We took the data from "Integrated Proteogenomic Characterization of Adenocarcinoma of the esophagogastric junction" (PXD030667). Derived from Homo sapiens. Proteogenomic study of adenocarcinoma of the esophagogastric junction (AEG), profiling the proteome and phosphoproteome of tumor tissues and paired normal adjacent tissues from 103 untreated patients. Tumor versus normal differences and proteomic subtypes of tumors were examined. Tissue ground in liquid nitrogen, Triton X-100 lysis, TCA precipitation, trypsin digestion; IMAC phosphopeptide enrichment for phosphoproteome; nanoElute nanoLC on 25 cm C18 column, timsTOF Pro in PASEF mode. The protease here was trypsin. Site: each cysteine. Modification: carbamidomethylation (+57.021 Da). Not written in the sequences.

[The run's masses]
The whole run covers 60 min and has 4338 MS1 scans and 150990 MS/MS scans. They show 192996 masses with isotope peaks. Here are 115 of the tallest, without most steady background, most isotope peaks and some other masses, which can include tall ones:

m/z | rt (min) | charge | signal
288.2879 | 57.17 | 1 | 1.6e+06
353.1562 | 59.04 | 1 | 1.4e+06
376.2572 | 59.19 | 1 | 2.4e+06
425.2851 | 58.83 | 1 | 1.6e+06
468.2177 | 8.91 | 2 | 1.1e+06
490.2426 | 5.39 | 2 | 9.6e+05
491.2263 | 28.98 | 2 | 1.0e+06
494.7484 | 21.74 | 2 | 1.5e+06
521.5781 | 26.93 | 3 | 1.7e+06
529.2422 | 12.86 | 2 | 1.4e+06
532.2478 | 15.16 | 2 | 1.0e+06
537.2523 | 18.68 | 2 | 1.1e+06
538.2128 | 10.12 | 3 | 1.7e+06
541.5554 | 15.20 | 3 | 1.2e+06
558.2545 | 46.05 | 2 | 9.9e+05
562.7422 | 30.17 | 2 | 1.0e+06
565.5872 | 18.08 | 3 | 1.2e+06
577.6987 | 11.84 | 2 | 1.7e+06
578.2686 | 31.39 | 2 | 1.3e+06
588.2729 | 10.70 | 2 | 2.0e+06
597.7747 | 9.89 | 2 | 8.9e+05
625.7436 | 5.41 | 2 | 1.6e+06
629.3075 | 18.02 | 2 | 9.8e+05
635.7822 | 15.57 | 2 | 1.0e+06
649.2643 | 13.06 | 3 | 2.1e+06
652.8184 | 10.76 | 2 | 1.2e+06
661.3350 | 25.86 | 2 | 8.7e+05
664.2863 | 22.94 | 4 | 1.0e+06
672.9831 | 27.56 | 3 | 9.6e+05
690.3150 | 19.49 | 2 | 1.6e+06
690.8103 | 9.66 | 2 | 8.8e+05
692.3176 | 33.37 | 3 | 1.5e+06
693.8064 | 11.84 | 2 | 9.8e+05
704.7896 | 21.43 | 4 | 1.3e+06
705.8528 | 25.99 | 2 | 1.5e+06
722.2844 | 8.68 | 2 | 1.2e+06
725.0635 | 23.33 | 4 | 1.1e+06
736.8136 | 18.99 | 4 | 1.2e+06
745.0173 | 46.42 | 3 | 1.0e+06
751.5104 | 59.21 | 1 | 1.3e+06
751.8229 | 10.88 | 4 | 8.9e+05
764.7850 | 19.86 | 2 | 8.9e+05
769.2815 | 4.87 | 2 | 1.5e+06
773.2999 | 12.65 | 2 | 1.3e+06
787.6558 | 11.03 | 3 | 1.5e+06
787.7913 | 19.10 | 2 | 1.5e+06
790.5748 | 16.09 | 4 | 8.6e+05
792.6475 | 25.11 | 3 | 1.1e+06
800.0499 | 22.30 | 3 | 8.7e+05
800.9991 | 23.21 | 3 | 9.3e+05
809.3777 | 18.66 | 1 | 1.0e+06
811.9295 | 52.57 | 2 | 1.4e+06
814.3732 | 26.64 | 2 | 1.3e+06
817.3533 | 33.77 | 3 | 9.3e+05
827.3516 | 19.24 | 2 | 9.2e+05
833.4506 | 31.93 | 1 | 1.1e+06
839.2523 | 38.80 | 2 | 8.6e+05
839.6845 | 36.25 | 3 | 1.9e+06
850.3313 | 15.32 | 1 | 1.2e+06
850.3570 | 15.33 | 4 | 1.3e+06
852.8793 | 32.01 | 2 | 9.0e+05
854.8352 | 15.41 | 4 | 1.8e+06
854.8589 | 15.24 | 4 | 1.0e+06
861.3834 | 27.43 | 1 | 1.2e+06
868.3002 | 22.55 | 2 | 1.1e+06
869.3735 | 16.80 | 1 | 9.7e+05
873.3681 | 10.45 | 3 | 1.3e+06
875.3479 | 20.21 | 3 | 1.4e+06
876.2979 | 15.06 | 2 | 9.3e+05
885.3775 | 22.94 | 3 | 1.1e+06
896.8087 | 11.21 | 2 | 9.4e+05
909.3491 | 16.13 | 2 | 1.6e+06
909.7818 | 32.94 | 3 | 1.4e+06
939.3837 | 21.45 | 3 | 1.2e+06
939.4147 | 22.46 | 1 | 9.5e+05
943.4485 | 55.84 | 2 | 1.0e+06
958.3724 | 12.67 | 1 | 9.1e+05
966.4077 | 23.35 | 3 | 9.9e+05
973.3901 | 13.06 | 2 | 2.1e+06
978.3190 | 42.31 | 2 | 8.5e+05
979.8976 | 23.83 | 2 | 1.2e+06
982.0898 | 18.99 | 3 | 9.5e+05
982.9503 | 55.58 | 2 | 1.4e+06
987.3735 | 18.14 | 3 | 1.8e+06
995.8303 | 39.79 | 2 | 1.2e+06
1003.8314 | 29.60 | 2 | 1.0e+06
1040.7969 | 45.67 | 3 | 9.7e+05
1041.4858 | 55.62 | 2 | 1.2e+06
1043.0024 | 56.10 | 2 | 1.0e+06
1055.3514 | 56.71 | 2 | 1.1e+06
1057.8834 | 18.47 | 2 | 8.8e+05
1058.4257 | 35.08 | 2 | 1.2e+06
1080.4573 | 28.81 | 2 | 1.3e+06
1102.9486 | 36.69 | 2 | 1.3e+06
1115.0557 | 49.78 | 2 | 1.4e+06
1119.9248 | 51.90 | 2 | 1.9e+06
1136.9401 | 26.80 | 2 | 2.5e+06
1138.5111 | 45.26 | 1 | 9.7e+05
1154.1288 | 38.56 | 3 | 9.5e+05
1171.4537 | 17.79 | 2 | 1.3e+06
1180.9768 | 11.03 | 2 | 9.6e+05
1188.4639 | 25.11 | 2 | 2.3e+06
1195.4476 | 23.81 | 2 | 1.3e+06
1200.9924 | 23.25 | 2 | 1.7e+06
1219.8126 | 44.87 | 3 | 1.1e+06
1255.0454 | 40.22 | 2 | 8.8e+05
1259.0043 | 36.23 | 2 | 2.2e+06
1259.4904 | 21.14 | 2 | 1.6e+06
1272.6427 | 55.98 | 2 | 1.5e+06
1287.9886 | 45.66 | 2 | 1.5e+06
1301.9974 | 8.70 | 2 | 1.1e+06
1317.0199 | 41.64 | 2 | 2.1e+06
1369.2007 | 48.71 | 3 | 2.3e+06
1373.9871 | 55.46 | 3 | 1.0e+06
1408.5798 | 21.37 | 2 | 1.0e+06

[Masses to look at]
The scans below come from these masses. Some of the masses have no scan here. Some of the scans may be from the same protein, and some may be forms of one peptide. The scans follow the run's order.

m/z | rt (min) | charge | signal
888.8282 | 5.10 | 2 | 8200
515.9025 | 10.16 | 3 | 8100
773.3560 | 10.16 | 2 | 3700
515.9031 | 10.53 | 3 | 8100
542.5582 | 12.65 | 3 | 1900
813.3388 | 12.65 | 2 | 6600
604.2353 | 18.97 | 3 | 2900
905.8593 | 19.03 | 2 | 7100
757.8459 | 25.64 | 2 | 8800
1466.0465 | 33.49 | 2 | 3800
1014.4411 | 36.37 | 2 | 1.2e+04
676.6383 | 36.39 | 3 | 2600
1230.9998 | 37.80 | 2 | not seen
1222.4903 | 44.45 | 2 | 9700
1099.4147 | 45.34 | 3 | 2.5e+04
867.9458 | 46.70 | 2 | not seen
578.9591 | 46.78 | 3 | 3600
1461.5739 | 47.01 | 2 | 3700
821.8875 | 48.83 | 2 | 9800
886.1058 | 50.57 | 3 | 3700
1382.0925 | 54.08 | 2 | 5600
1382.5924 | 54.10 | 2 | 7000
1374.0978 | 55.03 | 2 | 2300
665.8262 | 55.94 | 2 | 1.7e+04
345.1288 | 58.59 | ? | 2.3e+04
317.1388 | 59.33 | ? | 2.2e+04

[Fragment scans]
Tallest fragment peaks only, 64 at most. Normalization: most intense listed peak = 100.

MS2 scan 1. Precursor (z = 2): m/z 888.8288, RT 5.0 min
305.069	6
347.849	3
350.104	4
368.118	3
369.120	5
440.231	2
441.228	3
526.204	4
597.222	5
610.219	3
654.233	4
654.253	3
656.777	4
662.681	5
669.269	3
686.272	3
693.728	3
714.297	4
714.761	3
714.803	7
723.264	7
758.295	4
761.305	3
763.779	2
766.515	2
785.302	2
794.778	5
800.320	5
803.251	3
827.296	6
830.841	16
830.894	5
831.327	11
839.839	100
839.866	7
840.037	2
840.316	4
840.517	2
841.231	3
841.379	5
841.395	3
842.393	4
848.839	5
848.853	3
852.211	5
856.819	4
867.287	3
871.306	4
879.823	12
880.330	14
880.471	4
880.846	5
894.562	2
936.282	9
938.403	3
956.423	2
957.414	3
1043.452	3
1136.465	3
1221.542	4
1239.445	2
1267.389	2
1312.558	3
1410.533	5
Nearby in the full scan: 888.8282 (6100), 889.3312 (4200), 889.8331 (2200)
Peptide: HDDGTQS[Phospho]DSENAGAHR [70%]; HDDGT[Phospho]QSDSENAGAHR [15%]
Same sequence; the site is what is uncertain.
From: Centrosomal protein of 170 kDa (CEP170, Q5SW79)
Assigned peaks for the leading candidate: [(350.104, "b3-H2O"), (368.118, "b3"), (440.231, "y4"), (654.253, "b6"), (723.264, "b7-H3PO4"), (803.251, "b7-H2O"), (839.839, "precursor-H3PO4^2"), (841.395, "y8"), (879.823, "precursor-H2O^2"), (880.330, "precursor-NH3^2"), (936.282, "b8"), (938.403, "y9-H2O"), (956.423, "y9"), (1239.445, "b12-H3PO4")]

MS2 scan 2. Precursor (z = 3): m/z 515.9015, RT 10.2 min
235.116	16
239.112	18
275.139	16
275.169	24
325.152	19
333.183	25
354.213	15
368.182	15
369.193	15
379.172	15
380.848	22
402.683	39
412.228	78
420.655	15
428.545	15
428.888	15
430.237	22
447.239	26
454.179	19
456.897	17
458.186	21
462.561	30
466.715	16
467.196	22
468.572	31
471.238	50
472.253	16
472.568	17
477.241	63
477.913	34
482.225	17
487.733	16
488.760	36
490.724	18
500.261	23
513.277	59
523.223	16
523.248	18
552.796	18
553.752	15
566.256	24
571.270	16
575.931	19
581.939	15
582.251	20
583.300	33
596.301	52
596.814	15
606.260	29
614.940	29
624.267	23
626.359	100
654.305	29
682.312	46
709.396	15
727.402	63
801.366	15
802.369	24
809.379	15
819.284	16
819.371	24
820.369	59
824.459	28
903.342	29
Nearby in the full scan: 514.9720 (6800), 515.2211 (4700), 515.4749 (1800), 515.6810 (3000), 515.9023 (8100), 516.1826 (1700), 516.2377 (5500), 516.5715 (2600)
Peptide: THSAGTS[Phospho]PTITHQK [80%]; THS[Phospho]AGTSPTITHQK [15%]
Same sequence; the site is what is uncertain.
From: Insulin receptor substrate 1 (IRS1, P35568)
Assigned peaks for the leading candidate: [(239.112, "b2"), (275.169, "y2"), (379.172, "b4-H2O"), (412.228, "y3"), (447.239, "y8-H3PO4^2"), (482.225, "y13^3"), (513.277, "y4"), (566.256, "y10-H2O^2"), (624.267, "b7-H3PO4"), (626.359, "y5"), (654.305, "y12^2"), (709.396, "y6-H2O"), (727.402, "y6"), (824.459, "y7")]

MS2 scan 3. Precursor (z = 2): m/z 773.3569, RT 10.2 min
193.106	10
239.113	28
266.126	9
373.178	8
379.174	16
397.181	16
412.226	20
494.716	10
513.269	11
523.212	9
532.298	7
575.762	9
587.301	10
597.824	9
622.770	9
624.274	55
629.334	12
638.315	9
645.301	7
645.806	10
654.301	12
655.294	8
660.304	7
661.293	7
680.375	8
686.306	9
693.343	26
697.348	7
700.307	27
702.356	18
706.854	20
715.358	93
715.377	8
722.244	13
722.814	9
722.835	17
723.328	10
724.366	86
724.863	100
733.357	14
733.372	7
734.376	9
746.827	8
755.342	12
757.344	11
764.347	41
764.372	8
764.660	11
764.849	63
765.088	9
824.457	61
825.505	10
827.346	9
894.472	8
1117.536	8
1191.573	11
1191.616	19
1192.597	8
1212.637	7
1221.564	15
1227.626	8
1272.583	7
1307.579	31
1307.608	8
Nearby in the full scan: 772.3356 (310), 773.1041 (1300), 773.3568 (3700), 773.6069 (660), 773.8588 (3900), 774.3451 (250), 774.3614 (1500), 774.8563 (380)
Peptide: THSAGTS[Phospho]PTITHQK [90%]; THSAGT[Phospho]SPTITHQK [5%]
Same sequence; the site is what is uncertain.
From: Insulin receptor substrate 1 (IRS1, P35568)
Assigned peaks for the leading candidate: [(239.113, "b2"), (266.126, "int(HQ)"), (379.174, "b4-H2O"), (397.181, "b4"), (412.226, "y3"), (513.269, "y4"), (624.274, "b7-H3PO4"), (645.301, "y12-H2O^2"), (645.806, "y12-H2O^2 M+1"), (654.301, "y12^2"), (700.307, "b13^2"), (722.244, "b7"), (722.835, "y13^2"), (724.366, "precursor-H3PO4^2"), (724.863, "precursor-H3PO4^2 M+1"), (764.347, "precursor-H2O^2"), (764.849, "precursor-NH3^2"), (824.457, "y7"), (1307.608, "y12")]

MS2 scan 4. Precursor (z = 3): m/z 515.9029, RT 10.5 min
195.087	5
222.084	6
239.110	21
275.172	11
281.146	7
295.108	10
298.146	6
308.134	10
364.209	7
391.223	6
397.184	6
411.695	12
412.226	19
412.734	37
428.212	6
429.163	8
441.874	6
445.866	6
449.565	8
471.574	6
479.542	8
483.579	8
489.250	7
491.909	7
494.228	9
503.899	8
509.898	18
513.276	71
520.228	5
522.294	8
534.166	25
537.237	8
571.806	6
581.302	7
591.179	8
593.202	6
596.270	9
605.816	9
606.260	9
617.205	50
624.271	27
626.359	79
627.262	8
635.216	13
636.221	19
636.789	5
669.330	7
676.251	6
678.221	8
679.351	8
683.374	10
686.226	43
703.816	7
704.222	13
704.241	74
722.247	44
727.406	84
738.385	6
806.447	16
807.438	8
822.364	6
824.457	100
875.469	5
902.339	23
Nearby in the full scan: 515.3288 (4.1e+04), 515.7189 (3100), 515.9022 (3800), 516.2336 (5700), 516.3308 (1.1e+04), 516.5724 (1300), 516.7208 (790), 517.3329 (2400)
Same neutral mass as scan 3, in a different charge state and at about the same time. A modification may sit on another residue here, which would move the fragments between the two sites. Shared peaks include that scan's b2, b7, y3, y4 and y7.
Peptide: THS[Phospho]AGTSPTITHQK [95%]
From: Insulin receptor substrate 1 (IRS1, P35568)
Assigned peaks: [(239.110, "b2"), (275.172, "y2"), (308.134, "b3-H3PO4"), (364.209, "y6^2"), (411.695, "b9-H3PO4^2"), (412.226, "y3"), (412.734, "y7^2"), (509.898, "precursor-H2O^3"), (513.276, "y4"), (534.166, "b5"), (537.237, "b6-H3PO4"), (617.205, "b6-H2O"), (624.271, "b7-H3PO4"), (626.359, "y5"), (627.262, "b12-H2O^2"), (635.216, "b6"), (704.241, "b7-H2O"), (722.247, "b7"), (727.406, "y6"), (806.447, "y7-H2O"), (807.438, "y7-NH3"), (822.364, "b9-H3PO4"), (824.457, "y7"), (902.339, "b9-H2O")]

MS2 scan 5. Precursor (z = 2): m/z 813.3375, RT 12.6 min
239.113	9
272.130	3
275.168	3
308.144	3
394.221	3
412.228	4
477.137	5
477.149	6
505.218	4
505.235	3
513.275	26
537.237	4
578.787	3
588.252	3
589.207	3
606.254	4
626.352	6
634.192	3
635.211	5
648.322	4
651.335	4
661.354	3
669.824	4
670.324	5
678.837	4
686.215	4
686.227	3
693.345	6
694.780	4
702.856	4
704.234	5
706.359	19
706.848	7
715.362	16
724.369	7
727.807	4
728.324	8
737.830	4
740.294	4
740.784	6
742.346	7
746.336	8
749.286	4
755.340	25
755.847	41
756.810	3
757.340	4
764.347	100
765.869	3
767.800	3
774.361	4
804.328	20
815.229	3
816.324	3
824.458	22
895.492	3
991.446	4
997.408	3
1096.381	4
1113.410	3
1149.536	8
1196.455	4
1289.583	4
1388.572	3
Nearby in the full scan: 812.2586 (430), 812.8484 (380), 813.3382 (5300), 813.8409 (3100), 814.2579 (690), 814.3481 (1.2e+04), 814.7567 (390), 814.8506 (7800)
Relative to scan 3, the neutral mass is about 79.96 Da heavier. Recurring here: that scan's b2, y3, y4 and y7. Shifted by that mass, divided by the ion's charge: that scan's b4 to 477.149, b13^2 to 740.294.
Peptide: THS[Phospho]AGTS[Phospho]PTITHQK [90%]; T[Phospho]HSAGTS[Phospho]PTITHQK [5%]
Same sequence; the site is what is uncertain.
From: Insulin receptor substrate 1 (IRS1, P35568)
Assigned peaks for the leading candidate: [(239.113, "b2"), (275.168, "y2"), (412.228, "y3"), (477.149, "b4"), (513.275, "y4"), (537.237, "b6-H3PO4"), (626.352, "y5"), (635.211, "b6"), (704.234, "b7-H3PO4"), (740.294, "b13^2"), (764.347, "precursor-H3PO4^2"), (804.328, "precursor-H2O^2"), (824.458, "y7"), (991.446, "y8"), (1113.410, "b10"), (1149.536, "y10"), (1196.455, "b11-H2O"), (1289.583, "y12-H3PO4")]

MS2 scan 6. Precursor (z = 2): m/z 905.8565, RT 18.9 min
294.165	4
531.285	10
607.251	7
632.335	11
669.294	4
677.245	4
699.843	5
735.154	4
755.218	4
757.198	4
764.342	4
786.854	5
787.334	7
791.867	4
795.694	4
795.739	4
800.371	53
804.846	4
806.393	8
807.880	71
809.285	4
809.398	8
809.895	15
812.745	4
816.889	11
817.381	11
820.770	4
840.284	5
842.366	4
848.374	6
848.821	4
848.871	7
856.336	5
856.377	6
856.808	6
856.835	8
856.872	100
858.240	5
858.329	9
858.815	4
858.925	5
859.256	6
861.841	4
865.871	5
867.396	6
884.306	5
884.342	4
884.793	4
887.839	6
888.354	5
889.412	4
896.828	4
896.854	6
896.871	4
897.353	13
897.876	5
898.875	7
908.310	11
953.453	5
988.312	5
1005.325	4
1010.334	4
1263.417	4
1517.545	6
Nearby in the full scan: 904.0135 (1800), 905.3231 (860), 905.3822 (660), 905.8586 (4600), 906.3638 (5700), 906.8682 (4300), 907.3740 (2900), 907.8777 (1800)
Peptide: RHS[Phospho]S[Phospho]ETFSSTPSATR [55%]; RHSS[Phospho]ET[Phospho]FSSTPSATR [20%]; RHS[Phospho]SET[Phospho]FSSTPSATR [15%]
Same sequence; the site is what is uncertain.
From: Insulin receptor substrate 1 (IRS1, P35568)
Assigned peaks for the leading candidate: [(294.165, "b2"), (531.285, "y5"), (632.335, "y6"), (757.198, "b5"), (806.393, "y8"), (856.872, "precursor-H3PO4^2"), (858.240, "b6"), (896.854, "precursor-H2O^2"), (897.353, "precursor-NH3^2"), (953.453, "y9"), (988.312, "b7-NH3"), (1005.325, "b7"), (1263.417, "b10-NH3"), (1517.545, "y13")]

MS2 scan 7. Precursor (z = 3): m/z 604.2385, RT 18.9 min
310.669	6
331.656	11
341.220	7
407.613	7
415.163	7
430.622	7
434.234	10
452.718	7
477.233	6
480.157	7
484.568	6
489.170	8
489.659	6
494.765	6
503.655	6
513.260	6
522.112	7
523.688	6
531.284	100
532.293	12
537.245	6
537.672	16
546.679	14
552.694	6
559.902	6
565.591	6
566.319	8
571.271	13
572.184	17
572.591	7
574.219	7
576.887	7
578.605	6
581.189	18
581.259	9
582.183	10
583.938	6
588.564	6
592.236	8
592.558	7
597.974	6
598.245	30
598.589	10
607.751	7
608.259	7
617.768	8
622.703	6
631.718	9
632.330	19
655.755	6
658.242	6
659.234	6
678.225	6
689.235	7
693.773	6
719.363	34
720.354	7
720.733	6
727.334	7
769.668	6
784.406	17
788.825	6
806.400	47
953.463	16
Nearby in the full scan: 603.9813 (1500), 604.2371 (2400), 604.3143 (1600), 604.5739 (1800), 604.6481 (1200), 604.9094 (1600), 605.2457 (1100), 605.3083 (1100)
Peptide: RHS[Phospho]S[Phospho]ETFSSTPSATR [80%]; RHS[Phospho]SET[Phospho]FSSTPSATR [10%]; RHSS[Phospho]ET[Phospho]FSSTPSATR [10%]
Same sequence; the site is what is uncertain.
From: Insulin receptor substrate 1 (IRS1, P35568)
Assigned peaks for the leading candidate: [(434.234, "y4"), (477.233, "y9^2"), (531.284, "y5"), (537.672, "b8-H2O^2"), (546.679, "b8^2"), (581.189, "b9-H2O^2"), (598.245, "precursor-H2O^3"), (631.718, "b10-H2O^2"), (632.330, "y6"), (659.234, "b5-H3PO4"), (689.235, "b11^2"), (719.363, "y7"), (806.400, "y8"), (953.463, "y9")]

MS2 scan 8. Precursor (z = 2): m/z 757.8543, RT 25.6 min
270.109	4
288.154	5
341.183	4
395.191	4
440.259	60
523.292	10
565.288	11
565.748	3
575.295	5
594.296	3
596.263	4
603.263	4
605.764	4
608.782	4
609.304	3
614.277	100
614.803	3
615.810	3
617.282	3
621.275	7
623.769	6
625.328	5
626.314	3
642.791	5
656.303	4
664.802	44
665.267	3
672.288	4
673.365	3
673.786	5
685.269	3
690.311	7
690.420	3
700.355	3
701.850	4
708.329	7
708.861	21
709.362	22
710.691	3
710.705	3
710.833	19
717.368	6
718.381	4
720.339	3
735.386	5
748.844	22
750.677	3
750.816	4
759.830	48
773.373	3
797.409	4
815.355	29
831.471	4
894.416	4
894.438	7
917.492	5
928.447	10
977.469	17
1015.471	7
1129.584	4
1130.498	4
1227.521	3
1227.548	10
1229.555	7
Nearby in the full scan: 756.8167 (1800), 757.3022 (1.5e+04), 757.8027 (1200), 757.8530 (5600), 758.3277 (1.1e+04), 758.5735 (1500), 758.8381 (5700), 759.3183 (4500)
Peptide: SVTPDSLGHT[Phospho]PPAR [99%]
From: Insulin receptor substrate 1 (IRS1, P35568)
Assigned peaks: [(288.154, "b3"), (440.259, "y4"), (523.292, "y5-H3PO4"), (565.288, "y11-H3PO4^2"), (565.748, "y10^2"), (603.263, "y5-H2O"), (605.764, "y11-NH3^2"), (614.277, "y11^2"), (615.810, "y12-H3PO4^2"), (621.275, "y5"), (664.802, "y12^2"), (700.355, "b7"), (708.861, "precursor-H3PO4^2"), (709.362, "precursor-H3PO4^2 M+1"), (748.844, "precursor-H2O^2"), (815.355, "y7"), (894.438, "b9"), (917.492, "y9-H3PO4"), (928.447, "y8"), (977.469, "b10-H3PO4"), (1015.471, "y9"), (1129.584, "y11-H3PO4"), (1130.498, "y10"), (1227.548, "y11")]

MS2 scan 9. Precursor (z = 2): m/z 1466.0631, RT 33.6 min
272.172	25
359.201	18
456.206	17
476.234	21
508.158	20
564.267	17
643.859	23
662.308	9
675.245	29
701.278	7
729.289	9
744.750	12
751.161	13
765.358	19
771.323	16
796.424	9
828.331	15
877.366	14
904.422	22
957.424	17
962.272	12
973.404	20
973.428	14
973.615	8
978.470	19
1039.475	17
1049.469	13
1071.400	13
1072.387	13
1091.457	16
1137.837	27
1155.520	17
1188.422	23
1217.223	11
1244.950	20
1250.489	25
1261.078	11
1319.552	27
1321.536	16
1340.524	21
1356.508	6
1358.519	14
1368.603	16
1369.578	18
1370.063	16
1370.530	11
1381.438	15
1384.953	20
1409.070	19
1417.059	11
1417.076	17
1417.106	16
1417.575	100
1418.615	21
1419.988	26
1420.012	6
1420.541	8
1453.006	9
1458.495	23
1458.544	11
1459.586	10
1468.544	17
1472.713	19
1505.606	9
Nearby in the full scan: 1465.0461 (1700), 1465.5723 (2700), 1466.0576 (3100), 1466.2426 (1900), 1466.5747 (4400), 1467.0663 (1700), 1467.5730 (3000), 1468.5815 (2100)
Peptide: unassigned

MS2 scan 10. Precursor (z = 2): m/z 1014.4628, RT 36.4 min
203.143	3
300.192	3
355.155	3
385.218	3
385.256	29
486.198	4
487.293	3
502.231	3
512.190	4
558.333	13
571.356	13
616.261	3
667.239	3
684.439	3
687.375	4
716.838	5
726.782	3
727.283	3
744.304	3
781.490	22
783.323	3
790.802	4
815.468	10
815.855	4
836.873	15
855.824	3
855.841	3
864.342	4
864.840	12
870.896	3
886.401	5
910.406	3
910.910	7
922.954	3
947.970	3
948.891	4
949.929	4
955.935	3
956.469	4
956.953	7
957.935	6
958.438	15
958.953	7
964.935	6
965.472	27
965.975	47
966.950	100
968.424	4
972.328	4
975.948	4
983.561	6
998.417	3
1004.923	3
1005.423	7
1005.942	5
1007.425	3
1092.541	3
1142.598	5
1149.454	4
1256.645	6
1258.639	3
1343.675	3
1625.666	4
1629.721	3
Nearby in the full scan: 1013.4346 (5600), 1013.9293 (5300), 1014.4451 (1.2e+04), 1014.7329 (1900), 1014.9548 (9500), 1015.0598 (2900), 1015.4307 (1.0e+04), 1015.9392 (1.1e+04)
Peptide: S[Phospho]KSQSSSNCSNPISVPLR [50%]; SKS[Phospho]QSSSNCSNPISVPLR [15%]; SKSQS[Phospho]SSNCSNPISVPLR [15%]; SKSQSS[Phospho]SNCSNPISVPLR [10%]
Same sequence; the site is what is uncertain.
From: Insulin receptor substrate 1 (IRS1, P35568)
Assigned peaks for the leading candidate: [(300.192, "int(ISV)"), (385.256, "y3"), (571.356, "y5"), (667.239, "b6-H2O"), (684.439, "y6"), (781.490, "y7"), (965.472, "precursor-H3PO4^2"), (965.975, "precursor-H3PO4^2 M+1"), (1005.942, "precursor-NH3^2"), (1142.598, "y10"), (1149.454, "b11-H3PO4"), (1256.645, "y11"), (1343.675, "y12"), (1625.666, "b15-H2O")]

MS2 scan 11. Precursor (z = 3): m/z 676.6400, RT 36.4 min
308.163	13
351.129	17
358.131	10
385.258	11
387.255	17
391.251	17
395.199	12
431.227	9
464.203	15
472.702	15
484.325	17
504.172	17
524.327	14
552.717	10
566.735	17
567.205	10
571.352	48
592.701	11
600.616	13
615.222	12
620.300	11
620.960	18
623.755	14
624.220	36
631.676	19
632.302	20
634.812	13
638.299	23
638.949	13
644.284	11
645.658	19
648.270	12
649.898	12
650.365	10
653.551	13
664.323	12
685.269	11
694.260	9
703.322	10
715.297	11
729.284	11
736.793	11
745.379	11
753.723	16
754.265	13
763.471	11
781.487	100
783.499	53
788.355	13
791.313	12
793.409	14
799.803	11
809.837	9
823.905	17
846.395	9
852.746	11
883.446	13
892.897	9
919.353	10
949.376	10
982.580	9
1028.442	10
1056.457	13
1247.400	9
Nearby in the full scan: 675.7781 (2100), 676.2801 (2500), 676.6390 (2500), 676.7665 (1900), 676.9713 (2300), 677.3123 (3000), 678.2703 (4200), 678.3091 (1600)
Peptide: SKSQS[Phospho]SSNCSNPISVPLR [40%]; SKSQSS[Phospho]SNCSNPISVPLR [20%]; SKSQSSS[Phospho]NCSNPISVPLR [15%]; S[Phospho]KSQSSSNCSNPISVPLR [10%]
Same sequence; the site is what is uncertain.
From: Insulin receptor substrate 1 (IRS1, P35568)
Assigned peaks for the leading candidate: [(385.258, "y3"), (391.251, "y7^2"), (431.227, "b4"), (484.325, "y4"), (567.205, "b10^2"), (571.352, "y5"), (615.222, "b11-H2O^2"), (620.300, "y11-NH3^2"), (623.755, "b12-H3PO4^2"), (624.220, "b11^2"), (685.269, "b6"), (729.284, "b13^2"), (754.265, "b7-H2O"), (763.471, "y7-H2O"), (781.487, "y7"), (788.355, "b8-H3PO4"), (982.580, "y9")]

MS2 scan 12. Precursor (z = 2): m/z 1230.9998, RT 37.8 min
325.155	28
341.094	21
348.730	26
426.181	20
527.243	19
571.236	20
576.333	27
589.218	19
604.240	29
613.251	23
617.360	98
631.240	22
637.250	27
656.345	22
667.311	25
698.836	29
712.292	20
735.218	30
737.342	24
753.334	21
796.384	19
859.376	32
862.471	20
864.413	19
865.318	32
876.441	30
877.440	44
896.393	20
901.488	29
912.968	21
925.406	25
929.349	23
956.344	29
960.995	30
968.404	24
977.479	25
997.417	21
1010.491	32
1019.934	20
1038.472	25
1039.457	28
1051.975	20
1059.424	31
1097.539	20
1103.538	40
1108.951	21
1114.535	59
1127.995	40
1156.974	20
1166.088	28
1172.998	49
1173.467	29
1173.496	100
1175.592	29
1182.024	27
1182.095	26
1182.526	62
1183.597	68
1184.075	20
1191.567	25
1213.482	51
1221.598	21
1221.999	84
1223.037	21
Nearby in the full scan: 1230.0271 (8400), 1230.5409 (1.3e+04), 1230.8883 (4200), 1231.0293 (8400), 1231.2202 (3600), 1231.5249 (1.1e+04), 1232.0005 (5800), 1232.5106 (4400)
Peptide: QCS[Phospho]LNCISSGCHTSGDSLELR [50%]; QCSLNCISS[Phospho]GCHTSGDSLELR [20%]; QCSLNCIS[Phospho]SGCHTSGDSLELR [20%]
Same sequence; the site is what is uncertain.
From: Protein TASOR 2 (TASOR2, Q5VWN6)
Assigned peaks for the leading candidate: [(617.360, "y5"), (753.334, "y14^2"), (865.318, "b15^2"), (876.441, "y8"), (956.344, "b7"), (977.479, "y9"), (1097.539, "y10-NH3"), (1114.535, "y10"), (1182.024, "precursor-H3PO4^2"), (1182.526, "precursor-H3PO4^2 M+1"), (1221.999, "precursor-H2O^2")]

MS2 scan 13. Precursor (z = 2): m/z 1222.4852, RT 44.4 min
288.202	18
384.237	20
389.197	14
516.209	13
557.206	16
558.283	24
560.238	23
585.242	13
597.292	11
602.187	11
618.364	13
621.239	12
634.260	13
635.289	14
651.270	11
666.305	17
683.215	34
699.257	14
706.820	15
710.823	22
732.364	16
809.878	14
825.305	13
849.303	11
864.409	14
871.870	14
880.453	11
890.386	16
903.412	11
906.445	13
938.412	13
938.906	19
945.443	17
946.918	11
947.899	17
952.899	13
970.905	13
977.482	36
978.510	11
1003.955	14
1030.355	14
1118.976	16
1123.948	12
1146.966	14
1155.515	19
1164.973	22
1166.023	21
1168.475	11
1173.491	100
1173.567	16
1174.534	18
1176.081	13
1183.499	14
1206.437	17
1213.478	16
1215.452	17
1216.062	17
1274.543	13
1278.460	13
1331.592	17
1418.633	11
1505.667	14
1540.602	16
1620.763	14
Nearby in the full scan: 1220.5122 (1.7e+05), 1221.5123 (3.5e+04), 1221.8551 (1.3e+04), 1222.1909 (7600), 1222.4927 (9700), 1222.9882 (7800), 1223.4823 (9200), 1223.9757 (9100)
Peptide: [Gln->pyro-Glu]-QCS[Phospho]LNCISSGCHTSGDSLELR [90%]
From: Protein TASOR 2 (TASOR2, Q5VWN6)
Assigned peaks: [(288.202, "y2"), (666.305, "y12^2"), (809.878, "y15^2"), (938.412, "y17-NH3^2"), (946.918, "y17^2"), (977.482, "y9"), (1173.491, "precursor-H3PO4^2"), (1213.478, "precursor-H2O^2"), (1331.592, "y12"), (1418.633, "y13"), (1505.667, "y14")]

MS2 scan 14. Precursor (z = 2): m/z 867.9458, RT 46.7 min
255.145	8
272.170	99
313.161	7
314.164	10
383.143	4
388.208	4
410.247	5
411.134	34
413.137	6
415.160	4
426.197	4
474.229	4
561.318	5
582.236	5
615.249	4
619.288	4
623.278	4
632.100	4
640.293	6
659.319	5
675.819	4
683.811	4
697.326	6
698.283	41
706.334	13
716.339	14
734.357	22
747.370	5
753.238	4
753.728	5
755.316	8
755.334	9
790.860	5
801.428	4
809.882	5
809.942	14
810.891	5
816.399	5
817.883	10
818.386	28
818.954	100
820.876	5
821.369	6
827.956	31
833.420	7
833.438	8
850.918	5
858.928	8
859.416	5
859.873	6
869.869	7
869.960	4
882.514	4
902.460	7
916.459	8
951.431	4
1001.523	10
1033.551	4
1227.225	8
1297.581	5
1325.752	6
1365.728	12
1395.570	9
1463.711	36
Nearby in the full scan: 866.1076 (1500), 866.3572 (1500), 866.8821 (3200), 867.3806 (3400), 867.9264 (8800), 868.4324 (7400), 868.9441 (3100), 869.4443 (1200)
Peptide: SRS[Phospho]PLLVTVVESDPR [65%]; S[Phospho]RSPLLVTVVESDPR [5%]; anything else [30%]
Same sequence; the site is what is uncertain.
From: Protein TASOR 2 (TASOR2, Q5VWN6), if the peptide is right
Assigned peaks for the leading candidate: [(255.145, "y2-NH3"), (272.170, "y2"), (313.161, "b3-H3PO4"), (383.143, "a3"), (411.134, "b3"), (474.229, "y4"), (716.339, "b6-H2O"), (734.357, "b6"), (816.399, "b7-NH3"), (818.954, "precursor-H3PO4^2"), (833.420, "b7"), (858.928, "precursor-H2O^2"), (859.416, "precursor-NH3^2"), (902.460, "y8"), (916.459, "b8-H2O"), (1001.523, "y9"), (1033.551, "b9"), (1365.728, "b13-H3PO4"), (1463.711, "b13")]

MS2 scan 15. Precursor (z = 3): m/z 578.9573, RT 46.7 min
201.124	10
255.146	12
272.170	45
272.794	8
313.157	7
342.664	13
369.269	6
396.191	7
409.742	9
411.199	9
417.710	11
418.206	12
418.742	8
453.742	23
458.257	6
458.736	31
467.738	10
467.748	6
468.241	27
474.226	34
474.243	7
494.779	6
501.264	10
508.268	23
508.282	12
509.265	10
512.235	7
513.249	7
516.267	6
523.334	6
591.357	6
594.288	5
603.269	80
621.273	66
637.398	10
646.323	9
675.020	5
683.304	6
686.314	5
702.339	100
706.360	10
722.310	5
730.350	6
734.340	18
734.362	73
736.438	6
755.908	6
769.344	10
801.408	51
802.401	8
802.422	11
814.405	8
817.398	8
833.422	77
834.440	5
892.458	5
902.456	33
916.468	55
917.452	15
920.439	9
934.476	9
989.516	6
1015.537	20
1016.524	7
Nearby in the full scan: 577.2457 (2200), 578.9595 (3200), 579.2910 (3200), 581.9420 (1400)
Peptide: SRS[Phospho]PLLVTVVESDPR [90%]; S[Phospho]RSPLLVTVVESDPR [10%]
Same sequence; the site is what is uncertain.
From: Protein TASOR 2 (TASOR2, Q5VWN6)
Assigned peaks for the leading candidate: [(201.124, "int(VT)"), (255.146, "y2-NH3"), (272.170, "y2"), (313.157, "b3-H3PO4"), (342.664, "y6-H2O^2"), (458.736, "b8-H2O^2"), (467.738, "b8^2"), (474.226, "y4"), (501.264, "y9^2"), (508.268, "b9-H2O^2"), (603.269, "y5"), (621.273, "b5"), (702.339, "y6"), (706.360, "a6"), (734.362, "b6"), (801.408, "y7"), (833.422, "b7"), (902.456, "y8"), (916.468, "b8-H2O"), (917.452, "b8-NH3"), (934.476, "b8"), (1015.537, "b9-H2O"), (1016.524, "b9-NH3")]

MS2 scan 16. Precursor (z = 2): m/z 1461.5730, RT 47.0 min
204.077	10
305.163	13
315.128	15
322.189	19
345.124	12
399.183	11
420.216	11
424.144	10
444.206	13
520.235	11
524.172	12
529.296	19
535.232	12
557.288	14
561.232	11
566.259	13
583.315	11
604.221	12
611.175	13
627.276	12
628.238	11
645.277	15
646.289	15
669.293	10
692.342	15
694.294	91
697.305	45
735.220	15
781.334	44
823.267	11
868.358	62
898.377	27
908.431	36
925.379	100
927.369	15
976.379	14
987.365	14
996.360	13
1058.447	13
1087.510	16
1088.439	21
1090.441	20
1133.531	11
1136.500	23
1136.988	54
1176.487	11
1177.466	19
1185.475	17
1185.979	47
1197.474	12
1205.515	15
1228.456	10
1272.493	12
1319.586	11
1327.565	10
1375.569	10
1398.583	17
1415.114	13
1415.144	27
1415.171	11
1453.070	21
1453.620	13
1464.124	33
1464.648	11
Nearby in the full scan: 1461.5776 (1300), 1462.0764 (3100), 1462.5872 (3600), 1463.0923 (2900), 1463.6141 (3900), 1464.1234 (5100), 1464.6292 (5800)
Peptide: S[Phospho]SASVSGSPSDGGFISSDEYGSSPCDFR [45%]; SSAS[Phospho]VSGSPSDGGFISSDEYGSSPCDFR [15%]; SSASVSGS[Phospho]PSDGGFISSDEYGSSPCDFR [10%]; SSASVS[Phospho]GSPSDGGFISSDEYGSSPCDFR [10%]; anything else [20%]
Same sequence; the site is what is uncertain.
From: Insulin receptor substrate 1 (IRS1, P35568)
Assigned peaks for the leading candidate: [(305.163, "y2-NH3"), (315.128, "b4-H3PO4"), (322.189, "y2"), (345.124, "int(SPC)"), (561.232, "int(PSDGGF)"), (645.277, "b8-H3PO4"), (694.294, "y5"), (868.358, "y7"), (925.379, "y8"), (1088.439, "y9"), (1090.441, "y20^2"), (1197.474, "y23-NH3^2")]

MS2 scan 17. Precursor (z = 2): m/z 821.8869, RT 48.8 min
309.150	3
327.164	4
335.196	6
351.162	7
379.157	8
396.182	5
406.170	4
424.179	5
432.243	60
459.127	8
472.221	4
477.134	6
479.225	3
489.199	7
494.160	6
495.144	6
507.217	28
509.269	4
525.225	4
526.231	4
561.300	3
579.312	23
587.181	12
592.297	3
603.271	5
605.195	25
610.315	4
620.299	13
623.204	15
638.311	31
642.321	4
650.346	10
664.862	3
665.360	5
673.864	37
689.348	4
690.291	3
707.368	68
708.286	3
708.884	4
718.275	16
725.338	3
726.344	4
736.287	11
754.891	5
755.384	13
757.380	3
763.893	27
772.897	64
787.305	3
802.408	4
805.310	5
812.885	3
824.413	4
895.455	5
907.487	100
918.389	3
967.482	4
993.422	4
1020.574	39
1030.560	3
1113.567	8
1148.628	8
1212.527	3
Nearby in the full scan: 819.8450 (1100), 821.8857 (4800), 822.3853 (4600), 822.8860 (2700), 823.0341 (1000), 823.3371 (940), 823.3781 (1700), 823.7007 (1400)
Peptide: ES[Phospho]PTQISIGAFPSTK [99%]
From: Protein TASOR 2 (TASOR2, Q5VWN6)
Assigned peaks: [(327.164, "int(PTQ)"), (335.196, "y3"), (432.243, "y4"), (477.134, "b4-H2O"), (494.160, "int(S[Phospho]PTQ)"), (495.144, "b4"), (525.225, "b5-H3PO4"), (561.300, "y5-H2O"), (579.312, "y5"), (605.195, "b5-H2O"), (623.204, "b5"), (638.311, "b6-H3PO4"), (650.346, "y6"), (664.862, "y13-H2O^2"), (665.360, "y13-NH3^2"), (673.864, "y13^2"), (689.348, "y7-H2O"), (707.368, "y7"), (718.275, "b6-H2O"), (725.338, "b7-H3PO4"), (736.287, "b6"), (772.897, "precursor-H3PO4^2"), (805.310, "b7-H2O"), (812.885, "precursor-H2O^2"), (895.455, "b9-H3PO4"), (907.487, "y9"), (918.389, "b8-H2O"), (993.422, "b9"), (1020.574, "y10"), (1113.567, "b11-H3PO4"), (1148.628, "y11")]

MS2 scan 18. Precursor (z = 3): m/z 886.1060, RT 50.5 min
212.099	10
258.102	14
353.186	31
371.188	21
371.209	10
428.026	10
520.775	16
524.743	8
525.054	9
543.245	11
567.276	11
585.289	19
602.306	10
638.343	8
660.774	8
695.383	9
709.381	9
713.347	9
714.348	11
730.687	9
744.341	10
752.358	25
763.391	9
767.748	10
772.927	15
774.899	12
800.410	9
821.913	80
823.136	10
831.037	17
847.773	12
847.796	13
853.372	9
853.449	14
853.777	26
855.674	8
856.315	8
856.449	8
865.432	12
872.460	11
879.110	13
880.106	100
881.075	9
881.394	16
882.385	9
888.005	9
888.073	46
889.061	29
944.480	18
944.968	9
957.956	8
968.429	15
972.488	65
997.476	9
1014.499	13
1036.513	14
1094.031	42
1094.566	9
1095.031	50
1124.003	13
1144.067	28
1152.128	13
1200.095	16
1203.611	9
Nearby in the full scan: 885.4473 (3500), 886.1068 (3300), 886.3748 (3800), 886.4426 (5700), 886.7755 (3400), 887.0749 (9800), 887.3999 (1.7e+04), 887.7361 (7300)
Peptide: EQLVDQGIMPPLKS[Phospho]PAAFHEQIK [90%]
From: Myocardin-related transcription factor B (MRTFB, Q9ULH7)
Assigned peaks: [(258.102, "b2"), (353.186, "b3-H2O"), (371.188, "b3"), (520.775, "y9^2"), (567.276, "b5-H2O"), (585.289, "b5"), (713.347, "b6"), (752.358, "b7-H2O"), (772.927, "y14-H3PO4^2"), (800.410, "y21^3"), (821.913, "y14^2"), (853.449, "precursor-H3PO4^3"), (853.777, "precursor-H3PO4^3 M+1"), (865.432, "b8-H2O"), (872.460, "y7"), (880.106, "precursor-H2O^3"), (972.488, "y17^2"), (997.476, "b9-NH3"), (1014.499, "b9"), (1036.513, "y18^2"), (1094.031, "y19^2"), (1094.566, "y20-H3PO4^2"), (1200.095, "y21^2")]

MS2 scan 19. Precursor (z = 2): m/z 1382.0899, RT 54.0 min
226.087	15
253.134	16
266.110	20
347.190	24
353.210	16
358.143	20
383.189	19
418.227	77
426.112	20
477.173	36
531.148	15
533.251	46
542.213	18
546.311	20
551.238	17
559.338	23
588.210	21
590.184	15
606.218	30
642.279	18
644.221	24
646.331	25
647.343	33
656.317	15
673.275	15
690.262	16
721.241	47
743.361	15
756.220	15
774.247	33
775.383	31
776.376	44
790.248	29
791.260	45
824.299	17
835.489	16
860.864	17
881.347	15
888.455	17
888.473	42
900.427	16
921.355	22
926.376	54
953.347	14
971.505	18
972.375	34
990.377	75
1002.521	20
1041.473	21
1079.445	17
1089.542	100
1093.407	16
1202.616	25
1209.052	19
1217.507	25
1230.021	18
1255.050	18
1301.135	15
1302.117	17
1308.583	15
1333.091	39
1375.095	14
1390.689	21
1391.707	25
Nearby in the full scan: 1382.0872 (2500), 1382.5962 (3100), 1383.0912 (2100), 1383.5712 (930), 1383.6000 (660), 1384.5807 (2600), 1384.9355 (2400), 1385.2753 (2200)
Peptide: M[Oxidation]TNNEDSLS[Phospho]PTSSTLSNLELDAAEK [50%]; M[Oxidation]TNNEDSLSPTS[Phospho]STLSNLELDAAEK [30%]; M[Oxidation]TNNEDSLSPT[Phospho]SSTLSNLELDAAEK [10%]
Same sequence; the site is what is uncertain.
From: Myocardin-related transcription factor B (MRTFB, Q9ULH7)
Assigned peaks for the leading candidate: [(347.190, "y3"), (418.227, "y4"), (477.173, "b4"), (533.251, "y5"), (542.213, "b5-CH4SO"), (588.210, "b5-H2O"), (606.218, "b5"), (646.331, "y6"), (721.241, "b6"), (775.383, "y7"), (790.248, "b7-H2O"), (791.260, "b7-NH3"), (888.473, "y8"), (921.355, "b8"), (990.377, "b9-H3PO4"), (1002.521, "y9"), (1089.542, "y10"), (1202.616, "y11"), (1209.052, "y23-H3PO4^2"), (1308.583, "y24^2"), (1333.091, "precursor-H3PO4^2"), (1390.689, "y13")]

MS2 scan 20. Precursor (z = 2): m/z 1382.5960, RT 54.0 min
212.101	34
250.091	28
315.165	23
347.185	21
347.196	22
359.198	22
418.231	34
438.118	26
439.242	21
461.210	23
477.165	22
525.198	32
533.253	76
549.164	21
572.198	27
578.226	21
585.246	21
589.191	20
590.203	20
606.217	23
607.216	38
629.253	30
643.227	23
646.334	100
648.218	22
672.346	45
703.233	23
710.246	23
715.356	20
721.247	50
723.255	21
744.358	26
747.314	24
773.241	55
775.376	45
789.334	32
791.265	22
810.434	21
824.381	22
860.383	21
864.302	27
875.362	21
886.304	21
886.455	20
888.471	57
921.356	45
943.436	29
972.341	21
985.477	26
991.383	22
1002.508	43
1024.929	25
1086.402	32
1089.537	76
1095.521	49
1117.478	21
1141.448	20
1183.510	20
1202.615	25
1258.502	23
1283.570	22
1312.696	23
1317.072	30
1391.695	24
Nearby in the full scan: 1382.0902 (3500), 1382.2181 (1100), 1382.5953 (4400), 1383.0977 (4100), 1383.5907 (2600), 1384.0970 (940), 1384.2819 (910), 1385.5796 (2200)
Peptide: M[Oxidation]TNNEDSLSPTSS[Phospho]TLSNLELDAAEK isolated at M+1 [30%]; M[Oxidation]TNNEDSLS[Phospho]PTSSTLSNLELDAAEK isolated at M+1 [25%]; M[Oxidation]TNNEDSLSPTS[Phospho]STLSNLELDAAEK isolated at M+1 [25%]; M[Oxidation]TNNEDSLSPTSST[Phospho]LSNLELDAAEK isolated at M+1 [10%]
Same sequence; the site is what is uncertain.
From: Myocardin-related transcription factor B (MRTFB, Q9ULH7)
Assigned peaks for the leading candidate: [(315.165, "int(LSN)"), (347.196, "y3"), (418.231, "y4"), (533.253, "y5"), (578.226, "a5"), (589.191, "b5-NH3"), (606.217, "b5"), (607.216, "b5 M+1"), (646.334, "y6"), (703.233, "b6-H2O"), (721.247, "b6"), (775.376, "y7"), (791.265, "b7-NH3"), (888.471, "y8"), (921.356, "b8"), (985.477, "y9-NH3"), (991.383, "b9-NH3"), (1002.508, "y9"), (1089.537, "y10"), (1202.615, "y11")]

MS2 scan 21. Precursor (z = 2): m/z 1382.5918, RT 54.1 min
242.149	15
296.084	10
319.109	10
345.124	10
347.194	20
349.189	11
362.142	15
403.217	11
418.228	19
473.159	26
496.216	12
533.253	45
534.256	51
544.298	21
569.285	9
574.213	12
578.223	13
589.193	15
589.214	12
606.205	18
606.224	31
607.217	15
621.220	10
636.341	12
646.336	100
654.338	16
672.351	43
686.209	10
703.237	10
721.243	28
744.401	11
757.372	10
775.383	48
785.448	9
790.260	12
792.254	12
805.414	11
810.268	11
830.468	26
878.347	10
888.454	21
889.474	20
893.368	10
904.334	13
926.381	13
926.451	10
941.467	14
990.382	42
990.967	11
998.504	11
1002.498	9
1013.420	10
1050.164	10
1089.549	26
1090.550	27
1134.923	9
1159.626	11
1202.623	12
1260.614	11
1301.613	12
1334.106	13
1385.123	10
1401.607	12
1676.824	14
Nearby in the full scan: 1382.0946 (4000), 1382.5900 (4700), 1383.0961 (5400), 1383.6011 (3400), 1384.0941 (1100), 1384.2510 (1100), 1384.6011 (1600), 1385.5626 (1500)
Peptide: M[Oxidation]TNNEDSLSPTSS[Phospho]TLSNLELDAAEK isolated at M+1 [30%]; M[Oxidation]TNNEDSLSPTS[Phospho]STLSNLELDAAEK isolated at M+1 [20%]; M[Oxidation]TNNEDSLS[Phospho]PTSSTLSNLELDAAEK isolated at M+1 [15%]; M[Oxidation]TNNEDSLSPTSST[Phospho]LSNLELDAAEK isolated at M+1 [15%]; anything else [20%]
Same sequence; the site is what is uncertain.
From: Myocardin-related transcription factor B (MRTFB, Q9ULH7), if the peptide is right
Assigned peaks for the leading candidate: [(345.124, "b3-H2O"), (347.194, "y3"), (418.228, "y4"), (473.159, "int(NNED)"), (533.253, "y5"), (534.256, "y5 M+1"), (578.223, "a5"), (589.193, "b5-NH3"), (606.224, "b5"), (646.336, "y6"), (703.237, "b6-H2O"), (721.243, "b6"), (757.372, "y7-H2O"), (775.383, "y7"), (790.260, "b7-H2O"), (888.454, "y8"), (904.334, "b8-NH3"), (990.382, "b9-H2O"), (1002.498, "y9"), (1089.549, "y10"), (1090.550, "y10 M+1"), (1202.623, "y11")]

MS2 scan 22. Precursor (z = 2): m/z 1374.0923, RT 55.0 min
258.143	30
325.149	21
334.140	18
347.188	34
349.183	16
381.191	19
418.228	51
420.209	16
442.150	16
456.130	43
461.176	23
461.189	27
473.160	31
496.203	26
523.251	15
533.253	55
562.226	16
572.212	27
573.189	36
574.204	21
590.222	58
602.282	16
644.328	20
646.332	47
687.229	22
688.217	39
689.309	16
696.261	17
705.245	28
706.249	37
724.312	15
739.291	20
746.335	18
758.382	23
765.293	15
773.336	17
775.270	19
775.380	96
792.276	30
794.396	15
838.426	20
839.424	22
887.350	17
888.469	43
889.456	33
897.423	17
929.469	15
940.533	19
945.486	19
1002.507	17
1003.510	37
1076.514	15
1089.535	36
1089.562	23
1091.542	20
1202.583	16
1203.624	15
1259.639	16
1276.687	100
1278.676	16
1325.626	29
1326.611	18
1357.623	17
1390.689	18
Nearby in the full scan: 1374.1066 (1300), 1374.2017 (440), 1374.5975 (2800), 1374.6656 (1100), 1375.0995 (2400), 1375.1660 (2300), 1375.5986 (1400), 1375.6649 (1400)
Peptide: MTNNEDSLS[Phospho]PTSSTLSNLELDAAEK [90%]
From: Myocardin-related transcription factor B (MRTFB, Q9ULH7)
Assigned peaks: [(258.143, "y2-H2O"), (347.188, "y3"), (418.228, "y4"), (461.176, "b4"), (473.160, "int(NNED)"), (533.253, "y5"), (562.226, "a5"), (572.212, "b5-H2O"), (573.189, "b5-NH3"), (590.222, "b5"), (646.332, "y6"), (687.229, "b6-H2O"), (688.217, "b6-NH3"), (705.245, "b6"), (775.270, "b7-NH3"), (775.380, "y7"), (792.276, "b7"), (838.426, "y16^2"), (887.350, "b8-H2O"), (888.469, "y8"), (929.469, "y18-H3PO4^2"), (1002.507, "y9"), (1089.535, "y10"), (1390.689, "y13")]

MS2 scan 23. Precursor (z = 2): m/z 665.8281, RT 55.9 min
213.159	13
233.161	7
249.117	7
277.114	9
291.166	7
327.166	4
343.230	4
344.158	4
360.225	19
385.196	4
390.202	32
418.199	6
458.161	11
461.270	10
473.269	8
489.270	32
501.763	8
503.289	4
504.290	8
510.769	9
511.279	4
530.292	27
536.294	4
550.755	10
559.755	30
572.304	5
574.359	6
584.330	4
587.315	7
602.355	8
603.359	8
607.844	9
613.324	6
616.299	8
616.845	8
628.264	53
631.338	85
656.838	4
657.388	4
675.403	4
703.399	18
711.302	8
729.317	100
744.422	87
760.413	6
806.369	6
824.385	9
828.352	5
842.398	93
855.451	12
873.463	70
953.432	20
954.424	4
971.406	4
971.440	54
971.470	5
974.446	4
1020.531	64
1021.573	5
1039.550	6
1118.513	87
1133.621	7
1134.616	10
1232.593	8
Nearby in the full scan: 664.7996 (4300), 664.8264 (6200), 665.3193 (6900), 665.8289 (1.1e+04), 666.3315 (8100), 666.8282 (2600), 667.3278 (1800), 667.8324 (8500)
Peptide: VLFELTGLS[Phospho]GSK [90%]; VLFELTGLSGS[Phospho]K [5%]
Same sequence; the site is what is uncertain.
From: Isoform 2 of AP-1 complex subunit mu-2 (AP1M2, Q9Y6Q5-2)
Assigned peaks for the leading candidate: [(213.159, "b2"), (291.166, "y3"), (360.225, "b3"), (390.202, "int(LFE)"), (458.161, "y4"), (461.270, "a4"), (473.269, "y5-H3PO4"), (489.270, "b4"), (510.769, "y10-H3PO4^2"), (530.292, "y6-H3PO4"), (550.755, "y10-H2O^2"), (559.755, "y10^2"), (574.359, "a5"), (602.355, "b5"), (616.299, "y11^2"), (616.845, "precursor-H3PO4^2"), (628.264, "y6"), (631.338, "y7-H3PO4"), (656.838, "precursor-H2O^2"), (675.403, "a6"), (703.399, "b6"), (711.302, "y7-H2O"), (729.317, "y7"), (744.422, "y8-H3PO4"), (760.413, "b7"), (824.385, "y8-H2O"), (842.398, "y8"), (873.463, "y9-H3PO4"), (953.432, "y9-H2O"), (954.424, "y9-NH3"), (971.440, "y9"), (1020.531, "y10-H3PO4"), (1118.513, "y10"), (1133.621, "y11-H3PO4"), (1134.616, "y11-H3PO4 M+1")]

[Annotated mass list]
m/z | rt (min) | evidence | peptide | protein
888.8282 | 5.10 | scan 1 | HDDGTQS[Phospho]DSENAGAHR (site uncertain) | CEP170
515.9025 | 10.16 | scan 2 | THSAGTS[Phospho]PTITHQK (site uncertain) | IRS1
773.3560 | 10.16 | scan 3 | THSAGTS[Phospho]PTITHQK (site uncertain) | IRS1
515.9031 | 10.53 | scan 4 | THS[Phospho]AGTSPTITHQK | IRS1
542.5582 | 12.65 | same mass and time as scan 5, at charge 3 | THS[Phospho]AGTS[Phospho]PTITHQK (site uncertain) | IRS1
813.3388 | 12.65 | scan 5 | THS[Phospho]AGTS[Phospho]PTITHQK (site uncertain) | IRS1
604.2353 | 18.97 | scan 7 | RHS[Phospho]S[Phospho]ETFSSTPSATR (site uncertain) | IRS1
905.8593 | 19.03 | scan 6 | RHS[Phospho]S[Phospho]ETFSSTPSATR (site uncertain) | IRS1
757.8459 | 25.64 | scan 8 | SVTPDSLGHT[Phospho]PPAR | IRS1
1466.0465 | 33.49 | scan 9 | not assigned | -
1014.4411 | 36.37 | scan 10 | S[Phospho]KSQSSSNCSNPISVPLR (site uncertain) | IRS1
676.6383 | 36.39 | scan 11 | SKSQS[Phospho]SSNCSNPISVPLR (site uncertain) | IRS1
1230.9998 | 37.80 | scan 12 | QCS[Phospho]LNCISSGCHTSGDSLELR (site uncertain) | TASOR2
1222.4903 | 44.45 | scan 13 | [Gln->pyro-Glu]-QCS[Phospho]LNCISSGCHTSGDSLELR | TASOR2
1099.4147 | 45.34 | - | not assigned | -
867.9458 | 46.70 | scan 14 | SRS[Phospho]PLLVTVVESDPR (uncertain) | TASOR2, if the peptide is right
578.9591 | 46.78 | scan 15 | SRS[Phospho]PLLVTVVESDPR (site uncertain) | TASOR2
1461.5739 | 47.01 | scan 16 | S[Phospho]SASVSGSPSDGGFISSDEYGSSPCDFR (site uncertain) | IRS1
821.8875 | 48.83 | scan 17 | ES[Phospho]PTQISIGAFPSTK | TASOR2
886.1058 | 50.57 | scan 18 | EQLVDQGIMPPLKS[Phospho]PAAFHEQIK | MRTFB
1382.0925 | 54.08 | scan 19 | M[Oxidation]TNNEDSLS[Phospho]PTSSTLSNLELDAAEK (site uncertain) | MRTFB
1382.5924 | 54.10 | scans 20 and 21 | M[Oxidation]TNNEDSLSPTSS[Phospho]TLSNLELDAAEK isolated at M+1 (site uncertain) | MRTFB
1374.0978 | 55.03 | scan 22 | MTNNEDSLS[Phospho]PTSSTLSNLELDAAEK | MRTFB
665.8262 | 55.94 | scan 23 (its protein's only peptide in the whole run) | VLFELTGLS[Phospho]GSK (site uncertain) | AP1M2 (rests on one peptide)
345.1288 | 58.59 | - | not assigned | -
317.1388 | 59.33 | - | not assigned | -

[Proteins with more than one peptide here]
- Scans 2, 3, 4, 5, 6, 7, 8, 10, 11 and 16: 5 peptides of Insulin receptor substrate 1 (IRS1, P35568). These scans cover residues 268-285, 412-439, 444-457, 525-538 and 1098-1112 of its 1242 residues.
- Scans 12, 13, 15 and 17: 3 peptides of Protein TASOR 2 (TASOR2, Q5VWN6). These scans cover residues 1218-1238, 2008-2022 and 2035-2049 of its 2430 residues. Scan 14 may belong here too.
- Scans 18, 19, 20 and 22: 2 peptides of Myocardin-related transcription factor B (MRTFB, Q9ULH7). These scans cover residues 53-75 and 535-559 of its 1088 residues. Scan 21 may belong here too.